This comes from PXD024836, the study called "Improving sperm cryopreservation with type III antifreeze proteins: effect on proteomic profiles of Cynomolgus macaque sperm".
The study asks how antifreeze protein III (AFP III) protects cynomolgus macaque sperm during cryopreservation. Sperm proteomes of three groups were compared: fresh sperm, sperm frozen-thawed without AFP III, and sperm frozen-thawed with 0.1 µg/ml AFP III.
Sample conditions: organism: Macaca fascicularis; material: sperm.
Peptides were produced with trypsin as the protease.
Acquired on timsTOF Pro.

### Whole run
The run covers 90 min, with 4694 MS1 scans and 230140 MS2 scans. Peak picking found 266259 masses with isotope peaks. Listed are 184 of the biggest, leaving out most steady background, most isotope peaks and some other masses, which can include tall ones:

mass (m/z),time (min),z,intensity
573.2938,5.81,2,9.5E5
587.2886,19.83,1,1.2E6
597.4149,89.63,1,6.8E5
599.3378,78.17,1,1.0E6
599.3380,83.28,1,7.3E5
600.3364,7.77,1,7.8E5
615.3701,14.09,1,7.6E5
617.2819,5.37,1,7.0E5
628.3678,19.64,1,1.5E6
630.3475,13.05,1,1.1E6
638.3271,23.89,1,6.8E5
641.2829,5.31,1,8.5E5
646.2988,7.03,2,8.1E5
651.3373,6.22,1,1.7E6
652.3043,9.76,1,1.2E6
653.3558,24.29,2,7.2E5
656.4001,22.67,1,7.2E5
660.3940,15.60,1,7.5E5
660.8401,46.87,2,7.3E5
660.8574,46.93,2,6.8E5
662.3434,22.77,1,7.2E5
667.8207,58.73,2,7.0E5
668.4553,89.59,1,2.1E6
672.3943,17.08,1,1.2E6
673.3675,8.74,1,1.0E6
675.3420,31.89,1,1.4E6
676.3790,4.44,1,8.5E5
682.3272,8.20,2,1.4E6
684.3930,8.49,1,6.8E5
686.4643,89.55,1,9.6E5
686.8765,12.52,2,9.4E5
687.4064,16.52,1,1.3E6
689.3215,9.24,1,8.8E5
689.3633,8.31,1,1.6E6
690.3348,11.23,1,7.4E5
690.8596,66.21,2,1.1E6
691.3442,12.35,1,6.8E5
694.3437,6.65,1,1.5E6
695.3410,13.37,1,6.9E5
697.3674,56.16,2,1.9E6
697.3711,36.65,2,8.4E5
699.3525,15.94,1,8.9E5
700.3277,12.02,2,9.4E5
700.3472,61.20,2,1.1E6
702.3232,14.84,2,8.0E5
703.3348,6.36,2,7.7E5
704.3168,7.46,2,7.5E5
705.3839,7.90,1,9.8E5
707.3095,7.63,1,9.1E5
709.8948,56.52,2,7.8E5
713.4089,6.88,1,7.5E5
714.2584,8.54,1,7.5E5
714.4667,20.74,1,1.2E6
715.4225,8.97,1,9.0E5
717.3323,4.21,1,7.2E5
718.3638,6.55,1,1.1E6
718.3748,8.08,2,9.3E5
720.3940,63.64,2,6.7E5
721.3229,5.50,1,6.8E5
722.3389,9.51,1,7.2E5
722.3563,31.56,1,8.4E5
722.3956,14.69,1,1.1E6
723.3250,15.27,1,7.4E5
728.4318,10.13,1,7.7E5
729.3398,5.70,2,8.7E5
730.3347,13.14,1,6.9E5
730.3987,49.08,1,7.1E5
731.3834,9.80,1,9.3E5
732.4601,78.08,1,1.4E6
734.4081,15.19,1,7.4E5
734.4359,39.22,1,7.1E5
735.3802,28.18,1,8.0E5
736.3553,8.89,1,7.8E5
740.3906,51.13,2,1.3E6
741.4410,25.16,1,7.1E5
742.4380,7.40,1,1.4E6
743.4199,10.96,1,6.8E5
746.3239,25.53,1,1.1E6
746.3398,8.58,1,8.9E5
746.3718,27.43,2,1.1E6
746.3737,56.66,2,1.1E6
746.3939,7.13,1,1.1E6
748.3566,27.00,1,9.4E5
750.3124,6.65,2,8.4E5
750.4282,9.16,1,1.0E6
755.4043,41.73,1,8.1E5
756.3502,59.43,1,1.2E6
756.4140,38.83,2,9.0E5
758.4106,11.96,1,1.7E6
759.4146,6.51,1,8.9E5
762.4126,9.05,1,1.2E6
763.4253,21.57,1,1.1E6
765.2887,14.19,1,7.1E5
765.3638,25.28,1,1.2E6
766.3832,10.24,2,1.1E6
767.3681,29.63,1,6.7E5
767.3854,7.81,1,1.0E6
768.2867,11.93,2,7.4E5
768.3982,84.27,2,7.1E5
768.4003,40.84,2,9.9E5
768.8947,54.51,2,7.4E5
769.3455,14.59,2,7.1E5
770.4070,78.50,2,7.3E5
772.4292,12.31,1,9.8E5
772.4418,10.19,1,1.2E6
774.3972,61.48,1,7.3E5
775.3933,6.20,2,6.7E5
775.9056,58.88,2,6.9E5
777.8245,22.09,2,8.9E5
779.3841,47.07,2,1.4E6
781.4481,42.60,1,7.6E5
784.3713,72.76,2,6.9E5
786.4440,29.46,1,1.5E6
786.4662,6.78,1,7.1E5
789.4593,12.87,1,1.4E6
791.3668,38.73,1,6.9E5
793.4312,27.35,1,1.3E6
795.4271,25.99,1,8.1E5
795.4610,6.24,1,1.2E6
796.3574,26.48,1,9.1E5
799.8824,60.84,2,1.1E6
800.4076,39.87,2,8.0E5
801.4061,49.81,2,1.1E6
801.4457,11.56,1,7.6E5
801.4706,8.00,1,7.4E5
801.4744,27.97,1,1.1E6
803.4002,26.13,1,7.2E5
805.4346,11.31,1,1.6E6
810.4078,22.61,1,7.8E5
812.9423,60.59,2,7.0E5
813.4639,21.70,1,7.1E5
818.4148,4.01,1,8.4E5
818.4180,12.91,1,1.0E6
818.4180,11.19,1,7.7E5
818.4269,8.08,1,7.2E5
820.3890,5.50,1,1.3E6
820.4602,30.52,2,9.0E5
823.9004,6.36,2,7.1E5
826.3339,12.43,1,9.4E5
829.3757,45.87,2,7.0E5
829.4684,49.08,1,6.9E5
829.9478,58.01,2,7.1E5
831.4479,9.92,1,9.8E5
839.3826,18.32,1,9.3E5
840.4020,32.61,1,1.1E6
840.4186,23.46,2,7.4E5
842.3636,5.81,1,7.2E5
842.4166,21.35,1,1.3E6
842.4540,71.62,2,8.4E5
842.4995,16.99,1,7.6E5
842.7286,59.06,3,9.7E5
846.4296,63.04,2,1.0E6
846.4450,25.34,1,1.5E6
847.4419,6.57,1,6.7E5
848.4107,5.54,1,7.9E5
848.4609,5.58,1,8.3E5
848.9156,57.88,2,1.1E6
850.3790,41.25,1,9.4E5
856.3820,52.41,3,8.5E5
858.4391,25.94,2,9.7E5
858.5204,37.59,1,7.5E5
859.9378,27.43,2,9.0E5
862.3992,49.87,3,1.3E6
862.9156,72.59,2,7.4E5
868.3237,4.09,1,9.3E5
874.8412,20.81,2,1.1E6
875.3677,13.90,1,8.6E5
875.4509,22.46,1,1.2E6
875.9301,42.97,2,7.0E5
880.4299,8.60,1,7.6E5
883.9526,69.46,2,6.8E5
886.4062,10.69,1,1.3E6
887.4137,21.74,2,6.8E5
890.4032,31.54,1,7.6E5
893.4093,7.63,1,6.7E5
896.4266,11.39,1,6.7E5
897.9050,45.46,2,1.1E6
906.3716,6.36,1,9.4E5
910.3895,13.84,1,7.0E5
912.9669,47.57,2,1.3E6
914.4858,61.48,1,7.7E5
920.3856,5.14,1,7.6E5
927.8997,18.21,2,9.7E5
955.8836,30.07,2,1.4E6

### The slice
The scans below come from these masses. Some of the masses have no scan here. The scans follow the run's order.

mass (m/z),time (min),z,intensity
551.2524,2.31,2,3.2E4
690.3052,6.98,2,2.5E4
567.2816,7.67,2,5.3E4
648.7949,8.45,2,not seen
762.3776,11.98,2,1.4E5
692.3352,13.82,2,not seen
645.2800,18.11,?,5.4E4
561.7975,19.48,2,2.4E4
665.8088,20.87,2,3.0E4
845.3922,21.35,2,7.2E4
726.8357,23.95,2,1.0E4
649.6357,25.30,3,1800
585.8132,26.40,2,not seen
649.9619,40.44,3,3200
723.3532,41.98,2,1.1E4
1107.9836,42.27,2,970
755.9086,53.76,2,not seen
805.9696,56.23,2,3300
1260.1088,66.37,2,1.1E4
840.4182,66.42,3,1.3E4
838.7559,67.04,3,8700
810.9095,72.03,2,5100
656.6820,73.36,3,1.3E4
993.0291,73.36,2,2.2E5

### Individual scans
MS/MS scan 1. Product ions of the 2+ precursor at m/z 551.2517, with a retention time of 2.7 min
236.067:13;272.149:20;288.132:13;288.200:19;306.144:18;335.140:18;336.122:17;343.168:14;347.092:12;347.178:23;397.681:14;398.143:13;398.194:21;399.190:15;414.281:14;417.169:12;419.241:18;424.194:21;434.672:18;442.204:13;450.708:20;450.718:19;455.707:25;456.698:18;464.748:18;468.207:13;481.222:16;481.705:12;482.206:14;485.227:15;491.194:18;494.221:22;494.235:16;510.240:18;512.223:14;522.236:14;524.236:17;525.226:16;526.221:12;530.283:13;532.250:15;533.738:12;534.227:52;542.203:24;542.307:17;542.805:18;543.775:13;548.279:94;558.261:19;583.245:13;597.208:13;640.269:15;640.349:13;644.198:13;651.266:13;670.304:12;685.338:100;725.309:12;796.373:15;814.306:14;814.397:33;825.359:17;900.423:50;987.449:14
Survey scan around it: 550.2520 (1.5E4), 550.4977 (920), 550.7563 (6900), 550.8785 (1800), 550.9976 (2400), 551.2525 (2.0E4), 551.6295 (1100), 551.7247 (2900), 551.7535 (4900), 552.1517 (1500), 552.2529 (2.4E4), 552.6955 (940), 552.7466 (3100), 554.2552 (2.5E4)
Peak labels: y(2) at 288.200; y(5)++ at 343.168; int HEM at 398.143; y(6)-H2O++ at 398.194; b(4) at 417.169; y(3) at 419.241; y(7)-NH3++ at 442.204; y(7)++ at 450.718; y(8)-H2O++ at 485.227; y(8)++ at 494.235; y(4) at 548.279; y(5) at 685.338; y(6)-NH3 at 796.373; b(7) at 814.306; y(7) at 900.423; y(8) at 987.449
Top candidate: NSSQHEMIR (firm)

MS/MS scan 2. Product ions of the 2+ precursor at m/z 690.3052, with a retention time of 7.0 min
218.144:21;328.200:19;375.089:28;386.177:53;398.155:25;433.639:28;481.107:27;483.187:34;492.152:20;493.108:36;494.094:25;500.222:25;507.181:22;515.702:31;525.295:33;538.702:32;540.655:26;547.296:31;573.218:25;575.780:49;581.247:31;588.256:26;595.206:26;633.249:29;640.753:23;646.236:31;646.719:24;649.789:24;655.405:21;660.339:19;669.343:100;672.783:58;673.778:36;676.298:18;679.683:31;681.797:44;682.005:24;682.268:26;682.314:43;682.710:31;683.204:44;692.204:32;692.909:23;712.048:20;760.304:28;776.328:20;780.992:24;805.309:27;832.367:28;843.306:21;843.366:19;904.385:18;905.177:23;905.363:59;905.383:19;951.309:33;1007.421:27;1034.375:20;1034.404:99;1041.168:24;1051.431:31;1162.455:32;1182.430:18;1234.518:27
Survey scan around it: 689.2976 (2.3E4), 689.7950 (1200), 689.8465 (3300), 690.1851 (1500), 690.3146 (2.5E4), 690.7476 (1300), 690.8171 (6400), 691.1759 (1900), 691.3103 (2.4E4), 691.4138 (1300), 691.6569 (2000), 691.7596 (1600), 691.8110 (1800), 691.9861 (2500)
Peak labels: y(3)-H2O at 328.200; b(3) at 386.177; b(4)-NH3 at 483.187; b(4) at 500.222; b(9)-NH3++ at 573.218; y(9)++ at 575.780; p-NH3++ at 681.797; b(6) at 776.328; b(7) at 905.383; b(8) at 1034.404; b(9) at 1162.455
Top candidate: NDRNEFEEQAK (firm)

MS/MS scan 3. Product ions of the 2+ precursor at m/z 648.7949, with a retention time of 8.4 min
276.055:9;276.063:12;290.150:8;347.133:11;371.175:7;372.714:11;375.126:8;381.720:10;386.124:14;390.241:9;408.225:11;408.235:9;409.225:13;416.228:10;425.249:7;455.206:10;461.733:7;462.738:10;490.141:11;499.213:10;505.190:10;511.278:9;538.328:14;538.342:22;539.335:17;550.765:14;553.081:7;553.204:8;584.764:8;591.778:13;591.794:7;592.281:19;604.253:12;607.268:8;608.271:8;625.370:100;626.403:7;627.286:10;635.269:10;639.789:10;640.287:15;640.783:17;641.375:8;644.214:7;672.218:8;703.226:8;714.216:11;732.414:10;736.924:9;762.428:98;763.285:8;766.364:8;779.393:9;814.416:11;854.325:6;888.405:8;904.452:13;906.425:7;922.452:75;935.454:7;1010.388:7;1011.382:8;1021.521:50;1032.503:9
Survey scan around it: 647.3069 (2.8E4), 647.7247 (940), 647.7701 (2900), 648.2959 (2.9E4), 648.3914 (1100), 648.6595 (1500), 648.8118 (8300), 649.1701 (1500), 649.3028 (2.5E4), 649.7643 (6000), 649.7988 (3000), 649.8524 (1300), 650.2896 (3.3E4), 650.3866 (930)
Peak labels: b(2) at 276.063; a(3) at 347.133; y(6)-H2O++ at 372.714; b(3) at 375.126; y(6)++ at 381.720; y(3)-NH3 at 408.235; y(7)++ at 461.733; b(8)++ at 505.190; y(8)++ at 511.278; y(4) at 538.342; y(5) at 625.370; p-H2O++ at 639.789; p-NH3++ at 640.287; p-NH3++ 13C at 640.783; b(5) at 672.218; y(6) at 762.428; b(7)-H2O at 854.325; y(7)-H2O at 904.452; y(7) at 922.452; y(8) at 1021.521
Top candidate: DC[Carbamidomethyl]VC[Carbamidomethyl]HSLHLR (firm)

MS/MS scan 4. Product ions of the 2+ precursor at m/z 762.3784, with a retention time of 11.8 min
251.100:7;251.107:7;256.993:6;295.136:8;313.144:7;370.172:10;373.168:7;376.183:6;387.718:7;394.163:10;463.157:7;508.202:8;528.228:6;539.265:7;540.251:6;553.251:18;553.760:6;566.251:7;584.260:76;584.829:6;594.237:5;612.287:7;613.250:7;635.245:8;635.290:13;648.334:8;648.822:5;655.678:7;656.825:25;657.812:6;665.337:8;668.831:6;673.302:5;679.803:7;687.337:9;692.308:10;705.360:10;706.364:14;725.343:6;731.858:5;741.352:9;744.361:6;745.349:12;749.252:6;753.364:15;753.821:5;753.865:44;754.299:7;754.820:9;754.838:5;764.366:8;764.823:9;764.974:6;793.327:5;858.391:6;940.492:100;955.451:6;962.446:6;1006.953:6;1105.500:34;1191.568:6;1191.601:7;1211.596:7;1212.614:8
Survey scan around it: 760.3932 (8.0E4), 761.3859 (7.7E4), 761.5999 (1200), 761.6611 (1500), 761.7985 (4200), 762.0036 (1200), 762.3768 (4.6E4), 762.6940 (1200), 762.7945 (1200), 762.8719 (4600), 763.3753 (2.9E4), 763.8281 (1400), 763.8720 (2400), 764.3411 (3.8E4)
Peak labels: b(3)-H2O at 295.136; b(3) at 313.144; b(4) at 370.172; int TGVD at 373.168; b(6)-H2O at 566.251; b(6) at 584.260; y(11)-NH3++ at 648.334; y(11)++ at 656.825; y(5) at 687.337; y(12)++ at 705.360; p-H2O++ at 753.364; p-NH3++ at 753.865; y(7) at 940.492; b(11) at 1191.568; y(10) at 1211.596
Top candidate: NPTGVDPRPEQWK (firm)

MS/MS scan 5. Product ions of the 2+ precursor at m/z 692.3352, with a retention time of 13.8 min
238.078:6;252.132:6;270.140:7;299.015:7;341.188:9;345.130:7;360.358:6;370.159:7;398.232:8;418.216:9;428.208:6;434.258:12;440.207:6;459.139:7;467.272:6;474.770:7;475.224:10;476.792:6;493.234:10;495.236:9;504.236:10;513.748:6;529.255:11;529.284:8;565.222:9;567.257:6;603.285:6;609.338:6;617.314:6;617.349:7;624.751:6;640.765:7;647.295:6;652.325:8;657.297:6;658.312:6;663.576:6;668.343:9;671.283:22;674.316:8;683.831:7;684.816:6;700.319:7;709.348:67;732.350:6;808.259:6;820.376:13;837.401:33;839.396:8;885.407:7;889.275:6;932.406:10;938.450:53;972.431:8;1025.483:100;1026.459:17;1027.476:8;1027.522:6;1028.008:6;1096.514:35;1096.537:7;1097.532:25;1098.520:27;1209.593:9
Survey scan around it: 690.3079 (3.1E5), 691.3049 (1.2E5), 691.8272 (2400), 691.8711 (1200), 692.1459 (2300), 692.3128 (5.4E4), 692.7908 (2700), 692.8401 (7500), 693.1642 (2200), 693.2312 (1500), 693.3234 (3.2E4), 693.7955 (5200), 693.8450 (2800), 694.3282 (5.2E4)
Peak labels: b(3)-H2O at 270.140; b(5)-H2O at 428.208; y(4) at 434.258; y(10)-H2O++ at 504.236; b(6)-H2O at 529.255; y(6) at 652.325; p-NH3++ at 683.831; y(7) at 709.348; b(8) at 732.350; y(8)-NH3 at 820.376; y(8) at 837.401; b(10)-H2O at 932.406; y(9) at 938.450; y(10) at 1025.483; y(11) at 1096.537; y(12) at 1209.593
Top candidate: SSIASTQGSMSSIK (firm)

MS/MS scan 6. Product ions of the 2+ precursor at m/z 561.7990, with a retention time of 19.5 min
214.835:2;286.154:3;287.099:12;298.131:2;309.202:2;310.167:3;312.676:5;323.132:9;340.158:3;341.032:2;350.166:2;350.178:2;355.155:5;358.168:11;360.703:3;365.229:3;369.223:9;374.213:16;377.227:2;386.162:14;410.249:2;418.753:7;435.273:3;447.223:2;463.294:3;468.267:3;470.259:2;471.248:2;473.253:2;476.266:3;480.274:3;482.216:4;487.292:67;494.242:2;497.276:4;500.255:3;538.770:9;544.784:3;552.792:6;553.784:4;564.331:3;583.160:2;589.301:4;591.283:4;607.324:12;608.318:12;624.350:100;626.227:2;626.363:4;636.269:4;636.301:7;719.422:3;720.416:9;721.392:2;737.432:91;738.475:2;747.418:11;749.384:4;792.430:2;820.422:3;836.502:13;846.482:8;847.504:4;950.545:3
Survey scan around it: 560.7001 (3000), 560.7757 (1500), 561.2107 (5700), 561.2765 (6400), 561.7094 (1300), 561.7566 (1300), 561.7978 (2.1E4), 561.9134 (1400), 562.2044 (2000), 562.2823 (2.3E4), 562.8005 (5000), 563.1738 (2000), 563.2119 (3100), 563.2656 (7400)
Peak labels: b(3) at 287.099; y(5)++ at 312.676; a(4) at 358.168; y(6)-NH3++ at 360.703; y(6)++ at 369.223; y(3) at 374.213; b(4) at 386.162; y(7)++ at 418.753; int VLHL at 463.294; b(5)-NH3 at 482.216; y(4) at 487.292; p-H2O++ at 552.792; y(5)-NH3 at 607.324; y(5) at 624.350; b(6) at 636.301; y(6)-NH3 at 720.416; a(7) at 721.392; y(6) at 737.432; b(7) at 749.384; a(8) at 792.430; b(8) at 820.422; y(7) at 836.502; y(8) at 950.545
Top candidate: GDNVLHLAQR (firm)

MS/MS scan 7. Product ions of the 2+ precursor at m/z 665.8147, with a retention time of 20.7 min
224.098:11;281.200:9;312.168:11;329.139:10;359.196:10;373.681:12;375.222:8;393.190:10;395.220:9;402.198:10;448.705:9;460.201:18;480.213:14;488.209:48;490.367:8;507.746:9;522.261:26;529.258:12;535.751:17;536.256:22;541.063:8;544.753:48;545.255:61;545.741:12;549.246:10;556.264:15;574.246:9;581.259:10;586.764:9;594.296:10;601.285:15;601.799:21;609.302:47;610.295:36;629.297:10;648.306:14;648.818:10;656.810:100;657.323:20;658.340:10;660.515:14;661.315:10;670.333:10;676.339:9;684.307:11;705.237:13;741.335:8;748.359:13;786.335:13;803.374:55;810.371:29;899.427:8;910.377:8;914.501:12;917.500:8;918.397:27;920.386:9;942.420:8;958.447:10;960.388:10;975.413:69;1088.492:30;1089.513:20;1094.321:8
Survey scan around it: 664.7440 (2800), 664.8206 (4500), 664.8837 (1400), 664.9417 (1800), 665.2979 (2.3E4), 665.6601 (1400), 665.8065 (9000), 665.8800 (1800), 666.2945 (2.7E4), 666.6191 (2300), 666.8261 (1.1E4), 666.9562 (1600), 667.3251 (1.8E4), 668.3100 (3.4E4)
Peak labels: y(3) at 359.196; y(6)++ at 373.681; y(7)-H2O++ at 393.190; b(4)-H2O at 395.220; y(7)++ at 402.198; y(9)++ at 488.209; y(4) at 522.261; y(10)-H2O++ at 535.751; y(10)-NH3++ at 536.256; y(10)++ at 544.753; y(10)++ 13C at 545.255; y(11)++ at 601.285; y(5) at 609.302; p-H2O++ at 656.810; y(7)-NH3 at 786.335; y(7) at 803.374; y(8) at 918.397; y(9) at 975.413; y(10) at 1088.492
Top candidate: ELLGDGHSYSPR (firm)

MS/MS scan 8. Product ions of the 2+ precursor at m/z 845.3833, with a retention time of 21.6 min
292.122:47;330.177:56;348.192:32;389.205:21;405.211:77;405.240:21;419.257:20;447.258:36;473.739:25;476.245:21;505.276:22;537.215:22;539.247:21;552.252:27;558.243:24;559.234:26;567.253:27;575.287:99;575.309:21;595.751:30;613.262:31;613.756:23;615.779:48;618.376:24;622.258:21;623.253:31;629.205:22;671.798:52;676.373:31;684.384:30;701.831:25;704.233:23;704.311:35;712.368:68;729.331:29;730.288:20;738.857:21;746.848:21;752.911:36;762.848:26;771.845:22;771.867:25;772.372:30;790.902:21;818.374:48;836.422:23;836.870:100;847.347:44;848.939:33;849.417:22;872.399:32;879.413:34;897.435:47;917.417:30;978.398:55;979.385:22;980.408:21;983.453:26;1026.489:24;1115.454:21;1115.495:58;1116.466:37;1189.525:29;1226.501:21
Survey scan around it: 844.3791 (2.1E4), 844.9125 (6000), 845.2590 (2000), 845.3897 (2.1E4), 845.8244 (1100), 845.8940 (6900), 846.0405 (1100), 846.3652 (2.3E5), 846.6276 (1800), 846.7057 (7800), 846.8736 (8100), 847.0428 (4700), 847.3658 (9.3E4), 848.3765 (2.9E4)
Peak labels: b(3)-H2O at 330.177; b(3) at 348.192; y(3) at 389.205; b(4) at 447.258; b(9)++ at 558.243; y(4) at 575.287; b(5) at 575.309; y(9)-H2O++ at 613.262; y(9)-NH3++ at 613.756; y(9)++ at 622.258; y(10)++ at 671.798; b(6) at 712.368; y(12)-H2O++ at 762.848; y(12)++ at 771.867; y(12)++ 13C at 772.372; y(6) at 818.374; p-NH3++ at 836.870; b(7) at 872.399; y(7) at 978.398; y(8) at 1115.454; b(9) at 1115.495; y(9)-NH3 at 1226.501
Top candidate: FSLVQHC[Carbamidomethyl]NEWQNK (firm)

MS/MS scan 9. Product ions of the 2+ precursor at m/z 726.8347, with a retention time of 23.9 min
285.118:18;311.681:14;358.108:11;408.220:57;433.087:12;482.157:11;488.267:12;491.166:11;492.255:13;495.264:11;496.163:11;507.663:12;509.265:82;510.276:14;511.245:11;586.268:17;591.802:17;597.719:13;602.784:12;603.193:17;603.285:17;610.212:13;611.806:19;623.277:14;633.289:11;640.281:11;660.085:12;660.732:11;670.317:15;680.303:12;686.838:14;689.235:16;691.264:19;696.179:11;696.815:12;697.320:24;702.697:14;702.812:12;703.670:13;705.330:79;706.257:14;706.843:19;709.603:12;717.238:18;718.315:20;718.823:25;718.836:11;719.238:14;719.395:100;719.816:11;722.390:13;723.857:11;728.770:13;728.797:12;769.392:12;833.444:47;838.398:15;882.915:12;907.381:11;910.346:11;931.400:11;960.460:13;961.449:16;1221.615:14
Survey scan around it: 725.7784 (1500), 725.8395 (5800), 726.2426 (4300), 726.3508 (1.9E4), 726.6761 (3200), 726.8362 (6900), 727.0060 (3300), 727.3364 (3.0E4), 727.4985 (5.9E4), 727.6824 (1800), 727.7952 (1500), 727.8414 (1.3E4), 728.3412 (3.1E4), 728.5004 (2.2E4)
Peak labels: y(6)++ at 311.681; y(4) at 408.220; y(5)-NH3 at 492.255; y(5) at 509.265; y(11)-NH3++ at 602.784; b(5)-NH3 at 603.193; y(11)-NH3++ 13C at 603.285; b(6)-NH3 at 717.238; p-NH3++ at 718.315; y(7) at 719.395; y(8) at 833.444; y(11) at 1221.615
Top candidate: C[Carbamidomethyl]AGC[Carbamidomethyl]K[Carbamyl]NPITGFGK (good)

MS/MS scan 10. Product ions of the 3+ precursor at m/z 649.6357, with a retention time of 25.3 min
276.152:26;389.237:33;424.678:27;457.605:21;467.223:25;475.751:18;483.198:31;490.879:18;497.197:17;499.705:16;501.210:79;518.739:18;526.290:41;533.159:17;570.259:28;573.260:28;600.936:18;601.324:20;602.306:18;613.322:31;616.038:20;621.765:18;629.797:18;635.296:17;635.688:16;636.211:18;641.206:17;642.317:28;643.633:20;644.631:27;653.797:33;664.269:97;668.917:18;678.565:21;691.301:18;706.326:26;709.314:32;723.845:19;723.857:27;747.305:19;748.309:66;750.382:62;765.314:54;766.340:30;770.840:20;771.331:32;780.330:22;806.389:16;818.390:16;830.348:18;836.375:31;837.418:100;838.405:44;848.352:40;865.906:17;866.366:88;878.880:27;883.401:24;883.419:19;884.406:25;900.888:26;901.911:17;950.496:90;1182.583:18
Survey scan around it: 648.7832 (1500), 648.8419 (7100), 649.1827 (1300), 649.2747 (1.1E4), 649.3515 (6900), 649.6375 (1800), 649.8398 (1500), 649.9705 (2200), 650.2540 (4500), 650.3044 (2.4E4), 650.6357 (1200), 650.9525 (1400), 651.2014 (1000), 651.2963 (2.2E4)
Peak labels: y(2) at 276.152; y(3) at 389.237; int SHLE at 467.223; y(8)++ at 475.751; b(5)-H2O at 483.198; b(5) at 501.210; y(4) at 526.290; y(5) at 613.322; y(11)++ at 642.317; p-H2O+++ at 643.633; b(6) at 664.269; y(12)++ at 723.857; b(7)-H2O at 747.305; y(6) at 750.382; b(7) at 765.314; b(14)-H2O++ at 770.840; b(14)-NH3++ at 771.331; b(15)++ at 836.375; y(7) at 837.418; b(8)-H2O at 848.352; b(8) at 866.366; b(16)++ at 900.888; y(8) at 950.496; y(10) at 1182.583
Top candidate: QAST[Dehydrated]MYTTMLSHSHLEK (tentative); alternatively QAS[Dehydrated]TMYTTMLSHSHLEK (speculative)

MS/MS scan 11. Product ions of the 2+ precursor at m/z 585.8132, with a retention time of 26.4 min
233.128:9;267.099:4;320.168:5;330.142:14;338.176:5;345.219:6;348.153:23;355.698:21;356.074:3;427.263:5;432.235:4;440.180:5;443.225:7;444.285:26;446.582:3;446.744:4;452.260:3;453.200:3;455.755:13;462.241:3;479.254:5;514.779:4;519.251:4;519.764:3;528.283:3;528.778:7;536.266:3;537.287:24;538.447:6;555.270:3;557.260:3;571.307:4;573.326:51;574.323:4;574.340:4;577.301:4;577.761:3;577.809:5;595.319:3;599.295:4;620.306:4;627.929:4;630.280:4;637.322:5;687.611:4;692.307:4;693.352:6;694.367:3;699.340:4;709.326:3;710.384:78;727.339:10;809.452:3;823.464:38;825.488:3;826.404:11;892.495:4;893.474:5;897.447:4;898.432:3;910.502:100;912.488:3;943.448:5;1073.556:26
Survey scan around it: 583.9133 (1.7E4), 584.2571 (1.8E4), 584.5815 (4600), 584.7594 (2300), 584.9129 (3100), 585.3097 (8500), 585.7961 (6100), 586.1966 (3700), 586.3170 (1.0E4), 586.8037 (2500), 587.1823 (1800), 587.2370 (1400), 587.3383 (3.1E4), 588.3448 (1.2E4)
Peak labels: a(2) at 233.128; b(3)-H2O at 330.142; y(3) at 345.219; b(3) at 348.153; y(6)++ at 355.698; y(4)-NH3 at 427.263; b(4)-H2O at 443.225; y(4) at 444.285; y(8)-H2O++ at 446.744; y(8)++ at 455.755; int LHEV at 479.254; y(9)-H2O++ at 528.283; y(9)-NH3++ at 528.778; y(9)++ at 537.287; y(5) at 573.326; p-NH3++ at 577.301; y(6)-NH3 at 693.352; a(6) at 699.340; b(6)-H2O at 709.326; y(6) at 710.384; b(6) at 727.339; y(7) at 823.464; b(7) at 826.404; y(8)-H2O at 892.495; y(8)-NH3 at 893.474; b(8) at 897.447; y(8) at 910.502; y(9) at 1073.556
Top candidate: PYSLHEVAVR (firm)

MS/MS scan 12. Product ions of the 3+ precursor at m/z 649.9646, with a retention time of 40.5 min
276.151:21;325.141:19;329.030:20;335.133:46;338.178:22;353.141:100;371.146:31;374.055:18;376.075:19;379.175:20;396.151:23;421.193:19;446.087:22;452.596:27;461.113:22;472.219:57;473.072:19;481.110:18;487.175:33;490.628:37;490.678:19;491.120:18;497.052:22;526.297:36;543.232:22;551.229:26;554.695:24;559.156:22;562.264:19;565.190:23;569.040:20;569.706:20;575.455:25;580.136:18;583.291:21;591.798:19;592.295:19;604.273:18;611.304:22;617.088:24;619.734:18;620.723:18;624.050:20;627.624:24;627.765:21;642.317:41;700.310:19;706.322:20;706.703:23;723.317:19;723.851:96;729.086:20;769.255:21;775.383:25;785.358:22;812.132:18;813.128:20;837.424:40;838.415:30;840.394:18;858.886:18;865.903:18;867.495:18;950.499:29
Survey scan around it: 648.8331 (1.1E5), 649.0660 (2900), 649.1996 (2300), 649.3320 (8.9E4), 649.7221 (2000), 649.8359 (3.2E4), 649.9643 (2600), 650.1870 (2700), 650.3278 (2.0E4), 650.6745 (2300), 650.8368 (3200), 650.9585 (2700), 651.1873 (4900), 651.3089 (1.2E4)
Peak labels: y(2) at 276.151; int LSH at 338.178; b(4)-H2O at 353.141; y(4) at 526.297; y(10)-NH3++ at 583.291; y(10)++ at 591.798; y(10)++ 13C at 592.295; y(11)++ at 642.317; y(12)++ at 723.851; y(7) at 837.424; y(8) at 950.499
Top candidate: [Gln->pyro-Glu]-QASTMYTTMLSHSHLEK (good)

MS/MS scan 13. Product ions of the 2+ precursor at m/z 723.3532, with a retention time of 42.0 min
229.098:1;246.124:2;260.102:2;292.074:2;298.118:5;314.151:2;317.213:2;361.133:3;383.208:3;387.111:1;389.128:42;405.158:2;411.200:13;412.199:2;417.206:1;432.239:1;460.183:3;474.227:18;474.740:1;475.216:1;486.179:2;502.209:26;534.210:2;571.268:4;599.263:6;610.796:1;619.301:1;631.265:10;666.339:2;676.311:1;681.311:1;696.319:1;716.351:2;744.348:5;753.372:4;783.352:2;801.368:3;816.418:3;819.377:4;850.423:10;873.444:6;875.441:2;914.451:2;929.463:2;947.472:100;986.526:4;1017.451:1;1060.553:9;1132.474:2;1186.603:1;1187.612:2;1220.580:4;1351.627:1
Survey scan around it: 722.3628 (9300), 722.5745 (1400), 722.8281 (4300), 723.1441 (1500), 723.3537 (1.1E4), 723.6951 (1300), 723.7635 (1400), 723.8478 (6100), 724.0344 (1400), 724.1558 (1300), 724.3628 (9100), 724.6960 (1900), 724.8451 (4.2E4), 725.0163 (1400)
Peak labels: b(2) at 260.102; b(4) at 460.183; y(8) at 816.418; y(9) at 873.444; y(10) at 986.526; y(12) at 1186.603; y(12) 13C at 1187.612
Top candidate: C[Carbamidomethyl]VAELGPEAMGALK (good)

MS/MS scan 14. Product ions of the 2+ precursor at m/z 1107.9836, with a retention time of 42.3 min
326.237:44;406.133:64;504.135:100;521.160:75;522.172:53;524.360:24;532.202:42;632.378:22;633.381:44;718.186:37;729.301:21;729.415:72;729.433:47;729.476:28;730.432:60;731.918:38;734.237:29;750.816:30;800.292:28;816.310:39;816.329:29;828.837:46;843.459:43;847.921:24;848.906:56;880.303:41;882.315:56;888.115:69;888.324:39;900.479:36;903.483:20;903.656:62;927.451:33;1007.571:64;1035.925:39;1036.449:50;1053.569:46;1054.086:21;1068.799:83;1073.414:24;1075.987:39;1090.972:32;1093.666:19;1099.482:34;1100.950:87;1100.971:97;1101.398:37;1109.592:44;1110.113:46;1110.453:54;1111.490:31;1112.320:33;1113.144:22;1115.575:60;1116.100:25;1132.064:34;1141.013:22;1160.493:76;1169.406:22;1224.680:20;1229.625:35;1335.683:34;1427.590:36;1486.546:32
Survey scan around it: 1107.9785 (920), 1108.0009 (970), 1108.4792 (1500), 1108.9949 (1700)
Peak labels: b(4) at 406.133; b(5)-NH3 at 504.135; b(5) at 521.160; y(5) at 632.378; y(6) at 729.433; b(8)-CH4SO at 816.310; y(7) at 843.459; y(15)++ at 847.921; b(8) at 880.303; y(8) at 900.479; p-CH4SO++ at 1075.987; p-NH3++ at 1099.482; y(10) at 1115.575; b(11)-H2O at 1169.406; y(12) at 1335.683; b(14) at 1486.546
Top candidate: SGM[Oxidation]NDPDFGYSQGNPC[Carbamidomethyl]ILVK (good)

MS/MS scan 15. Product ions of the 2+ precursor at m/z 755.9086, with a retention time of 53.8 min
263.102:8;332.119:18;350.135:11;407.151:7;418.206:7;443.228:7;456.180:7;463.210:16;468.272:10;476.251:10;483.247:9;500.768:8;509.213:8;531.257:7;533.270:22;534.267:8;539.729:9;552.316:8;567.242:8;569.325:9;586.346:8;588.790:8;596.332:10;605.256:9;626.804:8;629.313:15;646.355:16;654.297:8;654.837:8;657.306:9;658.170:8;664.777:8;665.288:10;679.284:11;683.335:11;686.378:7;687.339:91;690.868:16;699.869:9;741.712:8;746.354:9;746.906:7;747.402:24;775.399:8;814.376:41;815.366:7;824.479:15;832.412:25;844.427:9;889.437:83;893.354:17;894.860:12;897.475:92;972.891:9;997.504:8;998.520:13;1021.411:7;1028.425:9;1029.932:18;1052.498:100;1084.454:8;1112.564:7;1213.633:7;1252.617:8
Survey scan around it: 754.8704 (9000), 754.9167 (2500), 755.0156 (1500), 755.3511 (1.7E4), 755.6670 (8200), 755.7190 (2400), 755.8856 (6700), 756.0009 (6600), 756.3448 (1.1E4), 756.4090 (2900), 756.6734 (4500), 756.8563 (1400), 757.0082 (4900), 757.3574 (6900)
Peak labels: y(4) at 533.270; b(6)-H2O at 596.332; y(6) at 687.339; p-H2O++ at 746.906; p-NH3++ at 747.402; b(8) at 824.479; y(8) at 897.475; y(9) at 998.520; y(10) at 1112.564
Top candidate: IALTNTPIPGTYHL (good)

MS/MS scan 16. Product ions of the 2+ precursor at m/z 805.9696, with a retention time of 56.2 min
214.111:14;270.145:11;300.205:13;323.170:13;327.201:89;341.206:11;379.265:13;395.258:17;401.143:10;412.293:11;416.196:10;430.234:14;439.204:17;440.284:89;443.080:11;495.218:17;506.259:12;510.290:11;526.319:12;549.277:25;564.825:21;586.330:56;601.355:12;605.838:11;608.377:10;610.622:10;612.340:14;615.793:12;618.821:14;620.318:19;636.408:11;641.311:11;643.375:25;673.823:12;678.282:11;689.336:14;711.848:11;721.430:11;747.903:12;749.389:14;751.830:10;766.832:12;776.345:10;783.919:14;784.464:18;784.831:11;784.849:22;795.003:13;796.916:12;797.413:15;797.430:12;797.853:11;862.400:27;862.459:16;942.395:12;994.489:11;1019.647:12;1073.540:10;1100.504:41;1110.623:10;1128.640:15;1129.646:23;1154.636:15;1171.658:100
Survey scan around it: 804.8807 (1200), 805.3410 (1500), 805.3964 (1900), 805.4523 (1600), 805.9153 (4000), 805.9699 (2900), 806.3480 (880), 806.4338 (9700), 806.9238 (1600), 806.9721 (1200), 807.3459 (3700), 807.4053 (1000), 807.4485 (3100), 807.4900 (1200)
Peak labels: b(3) at 327.201; b(4) at 440.284; y(5) at 549.277; y(11)++ at 586.330; y(6) at 620.318; b(6) at 636.408; y(8) at 862.459; y(11)-NH3 at 1154.636; y(11) at 1171.658
Top candidate: VNIIPVIAK[Carbamyl]ADTVSK (tentative)

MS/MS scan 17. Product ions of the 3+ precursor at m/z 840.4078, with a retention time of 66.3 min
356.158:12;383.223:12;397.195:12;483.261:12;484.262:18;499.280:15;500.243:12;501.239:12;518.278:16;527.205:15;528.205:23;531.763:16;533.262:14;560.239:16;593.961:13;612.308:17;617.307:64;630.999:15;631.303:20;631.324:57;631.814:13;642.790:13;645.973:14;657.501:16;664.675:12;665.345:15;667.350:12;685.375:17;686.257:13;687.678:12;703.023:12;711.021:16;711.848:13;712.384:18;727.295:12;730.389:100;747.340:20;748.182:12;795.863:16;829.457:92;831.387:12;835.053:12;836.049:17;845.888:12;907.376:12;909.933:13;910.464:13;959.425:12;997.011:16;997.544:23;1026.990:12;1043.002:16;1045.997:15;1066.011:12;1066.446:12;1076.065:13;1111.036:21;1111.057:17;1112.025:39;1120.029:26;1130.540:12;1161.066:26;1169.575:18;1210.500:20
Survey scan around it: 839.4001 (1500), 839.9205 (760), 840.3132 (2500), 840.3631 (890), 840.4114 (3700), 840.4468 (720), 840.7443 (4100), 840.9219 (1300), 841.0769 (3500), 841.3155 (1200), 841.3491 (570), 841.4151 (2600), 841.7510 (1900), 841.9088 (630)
Peak labels: b(4)-H2O at 383.223; b(5)-H2O at 484.262; y(4) at 528.205; b(6) at 631.324; b(7)-H2O at 712.384; b(7) at 730.389; b(8) at 829.457; y(15)++ at 845.888; b(10) at 997.544; y(9) at 1066.446; b(21)-H2O++ at 1111.036; b(21)++ at 1120.029; b(22)-NH3++ at 1161.066; b(22)++ at 1169.575
Top candidate: IVSTTEVVPALDDLNSHVTC[Carbamidomethyl]SVY (good)

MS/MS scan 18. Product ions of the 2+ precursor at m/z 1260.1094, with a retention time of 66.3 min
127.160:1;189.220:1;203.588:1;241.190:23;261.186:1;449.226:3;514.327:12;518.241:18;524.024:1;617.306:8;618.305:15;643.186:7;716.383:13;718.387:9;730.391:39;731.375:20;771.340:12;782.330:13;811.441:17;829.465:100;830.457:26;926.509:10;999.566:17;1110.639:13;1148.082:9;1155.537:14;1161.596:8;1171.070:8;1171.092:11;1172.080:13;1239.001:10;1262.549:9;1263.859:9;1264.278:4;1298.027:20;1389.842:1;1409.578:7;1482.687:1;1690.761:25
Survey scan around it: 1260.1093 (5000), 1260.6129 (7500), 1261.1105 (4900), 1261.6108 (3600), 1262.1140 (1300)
Peak labels: b(7) at 730.391; b(8)-H2O at 811.441; b(8) at 829.465; b(9) at 926.509; b(11) at 1110.639; y(12) at 1409.578; y(15) at 1690.761
Top candidate: IVSTTEVVPALDDLNSHVTC[Carbamidomethyl]SVY (tentative)

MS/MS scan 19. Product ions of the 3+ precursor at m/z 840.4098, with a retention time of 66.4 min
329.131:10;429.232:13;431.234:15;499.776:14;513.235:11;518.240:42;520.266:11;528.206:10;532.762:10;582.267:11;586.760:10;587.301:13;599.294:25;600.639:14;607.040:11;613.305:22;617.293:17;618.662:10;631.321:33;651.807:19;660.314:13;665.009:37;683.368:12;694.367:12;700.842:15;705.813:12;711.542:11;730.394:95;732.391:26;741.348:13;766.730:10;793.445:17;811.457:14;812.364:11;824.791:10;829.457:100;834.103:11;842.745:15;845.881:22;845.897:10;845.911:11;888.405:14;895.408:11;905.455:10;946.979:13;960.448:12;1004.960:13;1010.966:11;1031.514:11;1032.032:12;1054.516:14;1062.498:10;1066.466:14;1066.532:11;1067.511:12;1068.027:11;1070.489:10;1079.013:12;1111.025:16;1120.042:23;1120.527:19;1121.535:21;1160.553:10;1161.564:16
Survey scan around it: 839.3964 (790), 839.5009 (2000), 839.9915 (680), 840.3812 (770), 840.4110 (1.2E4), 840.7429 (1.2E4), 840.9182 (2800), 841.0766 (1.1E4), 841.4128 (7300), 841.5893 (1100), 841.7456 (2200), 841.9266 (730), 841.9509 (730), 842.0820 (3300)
Same precursor as scan 17 and at about the same time. Recurring here: that scan's b(6), b(7), b(8), b(21)++, y(4), y(9) and y(15)++.
Peak labels: int TEVV at 429.232; y(4) at 528.206; b(6)-H2O at 613.305; b(6) at 631.321; b(7) at 730.394; b(8)-H2O at 811.457; b(8) at 829.457; y(15)++ at 845.897; y(16)++ at 895.408; y(9) at 1066.466; b(20)-H2O++ at 1067.511; b(20)-NH3++ at 1068.027; b(21)-H2O++ at 1111.025; b(21)++ at 1120.042; b(22)-H2O++ at 1160.553
Top candidate: IVSTTEVVPALDDLNSHVTC[Carbamidomethyl]SVY (good)

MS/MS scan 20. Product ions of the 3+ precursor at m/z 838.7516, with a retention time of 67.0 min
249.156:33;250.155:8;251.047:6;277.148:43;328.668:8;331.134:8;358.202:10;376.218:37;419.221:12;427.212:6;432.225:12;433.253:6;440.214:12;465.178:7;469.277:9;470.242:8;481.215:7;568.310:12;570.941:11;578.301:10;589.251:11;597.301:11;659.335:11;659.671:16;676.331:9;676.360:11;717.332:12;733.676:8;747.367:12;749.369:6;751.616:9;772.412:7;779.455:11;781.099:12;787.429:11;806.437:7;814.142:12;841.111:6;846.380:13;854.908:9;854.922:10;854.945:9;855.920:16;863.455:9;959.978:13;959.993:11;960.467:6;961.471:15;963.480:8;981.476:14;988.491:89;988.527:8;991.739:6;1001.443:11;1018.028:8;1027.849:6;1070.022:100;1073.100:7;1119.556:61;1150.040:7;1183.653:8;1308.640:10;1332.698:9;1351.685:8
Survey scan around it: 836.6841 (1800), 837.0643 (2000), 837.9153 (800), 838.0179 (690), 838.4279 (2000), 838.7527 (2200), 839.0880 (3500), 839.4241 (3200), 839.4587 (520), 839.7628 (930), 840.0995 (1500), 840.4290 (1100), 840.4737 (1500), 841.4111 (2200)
Peak labels: a(2) at 249.156; b(2) at 277.148; y(3)-H2O at 358.202; b(3) at 376.218; y(7)++ at 432.225; y(5) at 578.301; b(7) at 806.437; y(14)++ at 854.922; y(7) at 863.455; y(16)++ at 959.993; b(16)-NH3++ at 960.467; y(17)++ at 988.491; b(18)++ at 1070.022; y(19)++ at 1119.556
Top candidate: LYVYGPLPQTFDKEWVAMQTK (good)

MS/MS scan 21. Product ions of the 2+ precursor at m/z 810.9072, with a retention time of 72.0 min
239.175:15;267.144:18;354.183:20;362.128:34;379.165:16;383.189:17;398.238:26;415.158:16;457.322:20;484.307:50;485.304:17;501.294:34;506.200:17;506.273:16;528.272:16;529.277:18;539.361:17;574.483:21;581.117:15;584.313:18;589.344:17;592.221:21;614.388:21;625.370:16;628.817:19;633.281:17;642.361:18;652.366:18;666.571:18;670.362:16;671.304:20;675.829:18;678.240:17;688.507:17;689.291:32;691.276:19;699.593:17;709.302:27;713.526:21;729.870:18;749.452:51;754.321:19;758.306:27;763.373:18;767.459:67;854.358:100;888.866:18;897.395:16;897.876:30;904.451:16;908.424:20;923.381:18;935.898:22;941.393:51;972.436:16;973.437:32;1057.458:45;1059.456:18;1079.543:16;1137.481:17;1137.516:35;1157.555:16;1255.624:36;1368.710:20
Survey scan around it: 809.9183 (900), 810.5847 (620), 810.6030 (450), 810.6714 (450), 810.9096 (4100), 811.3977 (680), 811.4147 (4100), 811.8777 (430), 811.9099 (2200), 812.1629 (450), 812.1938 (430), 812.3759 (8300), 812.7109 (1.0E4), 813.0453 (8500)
Peak labels: b(5) at 484.307; b(8)-H2O at 749.452; b(8) at 767.459; y(8) at 854.358; y(9)-H2O at 923.381; y(9) at 941.393; y(11) at 1137.516; b(13) at 1255.624; b(14) at 1368.710
Top candidate: AVLLSPVSPSSGC[Carbamidomethyl]LSF (fair)

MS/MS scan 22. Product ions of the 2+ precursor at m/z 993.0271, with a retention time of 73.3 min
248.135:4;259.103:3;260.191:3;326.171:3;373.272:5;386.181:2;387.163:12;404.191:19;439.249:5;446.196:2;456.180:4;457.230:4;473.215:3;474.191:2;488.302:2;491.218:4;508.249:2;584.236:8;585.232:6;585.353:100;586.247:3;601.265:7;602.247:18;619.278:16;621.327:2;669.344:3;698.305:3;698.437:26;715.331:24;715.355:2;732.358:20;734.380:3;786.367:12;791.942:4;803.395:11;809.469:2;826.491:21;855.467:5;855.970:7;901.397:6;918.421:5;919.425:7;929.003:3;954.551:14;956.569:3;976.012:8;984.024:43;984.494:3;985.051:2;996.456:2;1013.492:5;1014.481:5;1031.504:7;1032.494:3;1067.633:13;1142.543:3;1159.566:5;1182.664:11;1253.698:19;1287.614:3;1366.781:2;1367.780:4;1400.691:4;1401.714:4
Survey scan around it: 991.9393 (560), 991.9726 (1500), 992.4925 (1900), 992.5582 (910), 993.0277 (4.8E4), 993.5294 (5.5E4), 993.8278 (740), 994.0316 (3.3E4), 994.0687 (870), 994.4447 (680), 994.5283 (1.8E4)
Peak labels: a(2) at 248.135; b(2)-NH3 at 259.103; y(2) at 260.191; y(3) at 373.272; b(3)-H2O at 386.181; b(3)-NH3 at 387.163; b(3) at 404.191; int LPDI at 439.249; b(4)-H2O at 473.215; b(4)-NH3 at 474.191; y(4) at 488.302; b(4) at 491.218; y(5) at 585.353; b(5)-H2O at 601.265; b(5)-NH3 at 602.247; b(5) at 619.278; y(6) at 698.437; b(6)-NH3 at 715.331; b(6) at 732.358; b(7)-NH3 at 786.367; b(7) at 803.395; y(7)-NH3 at 809.469; y(7) at 826.491; y(15)++ at 855.467; y(15)++ 13C at 855.970; b(8)-NH3 at 901.397; b(8) at 918.421; y(16)++ at 929.003; y(8) at 954.551; p-H2O++ at 984.024; b(9)-H2O at 1013.492; b(9)-NH3 at 1014.481; b(9) at 1031.504; y(9) at 1067.633; b(10)-NH3 at 1142.543; b(10) at 1159.566; y(10) at 1182.664; y(11) at 1253.698; b(11) at 1287.614; y(12) at 1366.781; y(12) 13C at 1367.780; b(12) at 1400.691
Top candidate: QFQSQLADLQQLPDILK (firm)

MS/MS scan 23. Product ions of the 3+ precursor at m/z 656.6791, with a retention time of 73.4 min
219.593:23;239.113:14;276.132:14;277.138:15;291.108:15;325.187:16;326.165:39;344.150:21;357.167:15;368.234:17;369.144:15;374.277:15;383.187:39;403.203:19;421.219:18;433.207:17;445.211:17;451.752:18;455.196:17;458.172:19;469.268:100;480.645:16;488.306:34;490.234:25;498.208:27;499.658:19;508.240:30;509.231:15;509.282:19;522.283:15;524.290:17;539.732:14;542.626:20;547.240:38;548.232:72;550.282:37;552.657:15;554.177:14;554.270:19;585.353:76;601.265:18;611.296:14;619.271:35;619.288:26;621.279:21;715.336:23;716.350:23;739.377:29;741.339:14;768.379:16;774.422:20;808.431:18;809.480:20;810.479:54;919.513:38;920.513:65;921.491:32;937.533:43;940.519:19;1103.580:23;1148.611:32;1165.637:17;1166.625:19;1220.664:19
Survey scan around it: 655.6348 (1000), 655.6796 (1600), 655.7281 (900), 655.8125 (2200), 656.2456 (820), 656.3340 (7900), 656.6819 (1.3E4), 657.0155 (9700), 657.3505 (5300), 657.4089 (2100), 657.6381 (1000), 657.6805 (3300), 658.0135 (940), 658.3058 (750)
Compared with scan 22, this peptide measures about 17.02 Da lighter. Recurring here: that scan's b(5), y(4) and y(5). Moved by the same mass: that scan's y(7) to 809.480, y(8) to 937.533, y(10) to 1165.637.
Peak labels: b(2) at 276.132; y(8)++ at 469.268; y(4) at 488.306; y(5) at 585.353; b(5)-H2O at 601.265; b(5) at 619.288; b(6)-NH3 at 715.336; y(14)-NH3++ at 774.422; y(7) at 809.480; y(8)-H2O at 919.513; y(16)++ at 920.513; y(8) at 937.533; y(10)-NH3 at 1148.611; y(10) at 1165.637
Top candidate: QFQSQLADLQQ[Ammonia-loss]LPDILK (tentative); alternatively QFQSQLADLQ[Ammonia-loss]QLPDILK (speculative)

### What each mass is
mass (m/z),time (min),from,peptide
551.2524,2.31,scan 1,NSSQHEMIR
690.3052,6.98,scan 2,NDRNEFEEQAK
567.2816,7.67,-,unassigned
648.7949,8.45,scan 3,DC[Carbamidomethyl]VC[Carbamidomethyl]HSLHLR
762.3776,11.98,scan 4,NPTGVDPRPEQWK
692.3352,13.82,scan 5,SSIASTQGSMSSIK
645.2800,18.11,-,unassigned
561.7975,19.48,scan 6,GDNVLHLAQR
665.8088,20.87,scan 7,ELLGDGHSYSPR
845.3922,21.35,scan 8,FSLVQHC[Carbamidomethyl]NEWQNK
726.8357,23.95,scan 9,C[Carbamidomethyl]AGC[Carbamidomethyl]K[Carbamyl]NPITGFGK
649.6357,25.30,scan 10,QAST[Dehydrated]MYTTMLSHSHLEK (only a guess)
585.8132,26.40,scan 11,PYSLHEVAVR
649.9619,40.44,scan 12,[Gln->pyro-Glu]-QASTMYTTMLSHSHLEK
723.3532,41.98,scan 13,C[Carbamidomethyl]VAELGPEAMGALK
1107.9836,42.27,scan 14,SGM[Oxidation]NDPDFGYSQGNPC[Carbamidomethyl]ILVK
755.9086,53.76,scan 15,IALTNTPIPGTYHL
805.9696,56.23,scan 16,VNIIPVIAK[Carbamyl]ADTVSK (only a guess)
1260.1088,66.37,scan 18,IVSTTEVVPALDDLNSHVTC[Carbamidomethyl]SVY (uncertain)
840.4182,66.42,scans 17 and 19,IVSTTEVVPALDDLNSHVTC[Carbamidomethyl]SVY
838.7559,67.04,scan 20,LYVYGPLPQTFDKEWVAMQTK
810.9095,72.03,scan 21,AVLLSPVSPSSGC[Carbamidomethyl]LSF (uncertain)
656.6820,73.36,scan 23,QFQSQLADLQQ[Ammonia-loss]LPDILK (uncertain)
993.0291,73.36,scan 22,QFQSQLADLQQLPDILK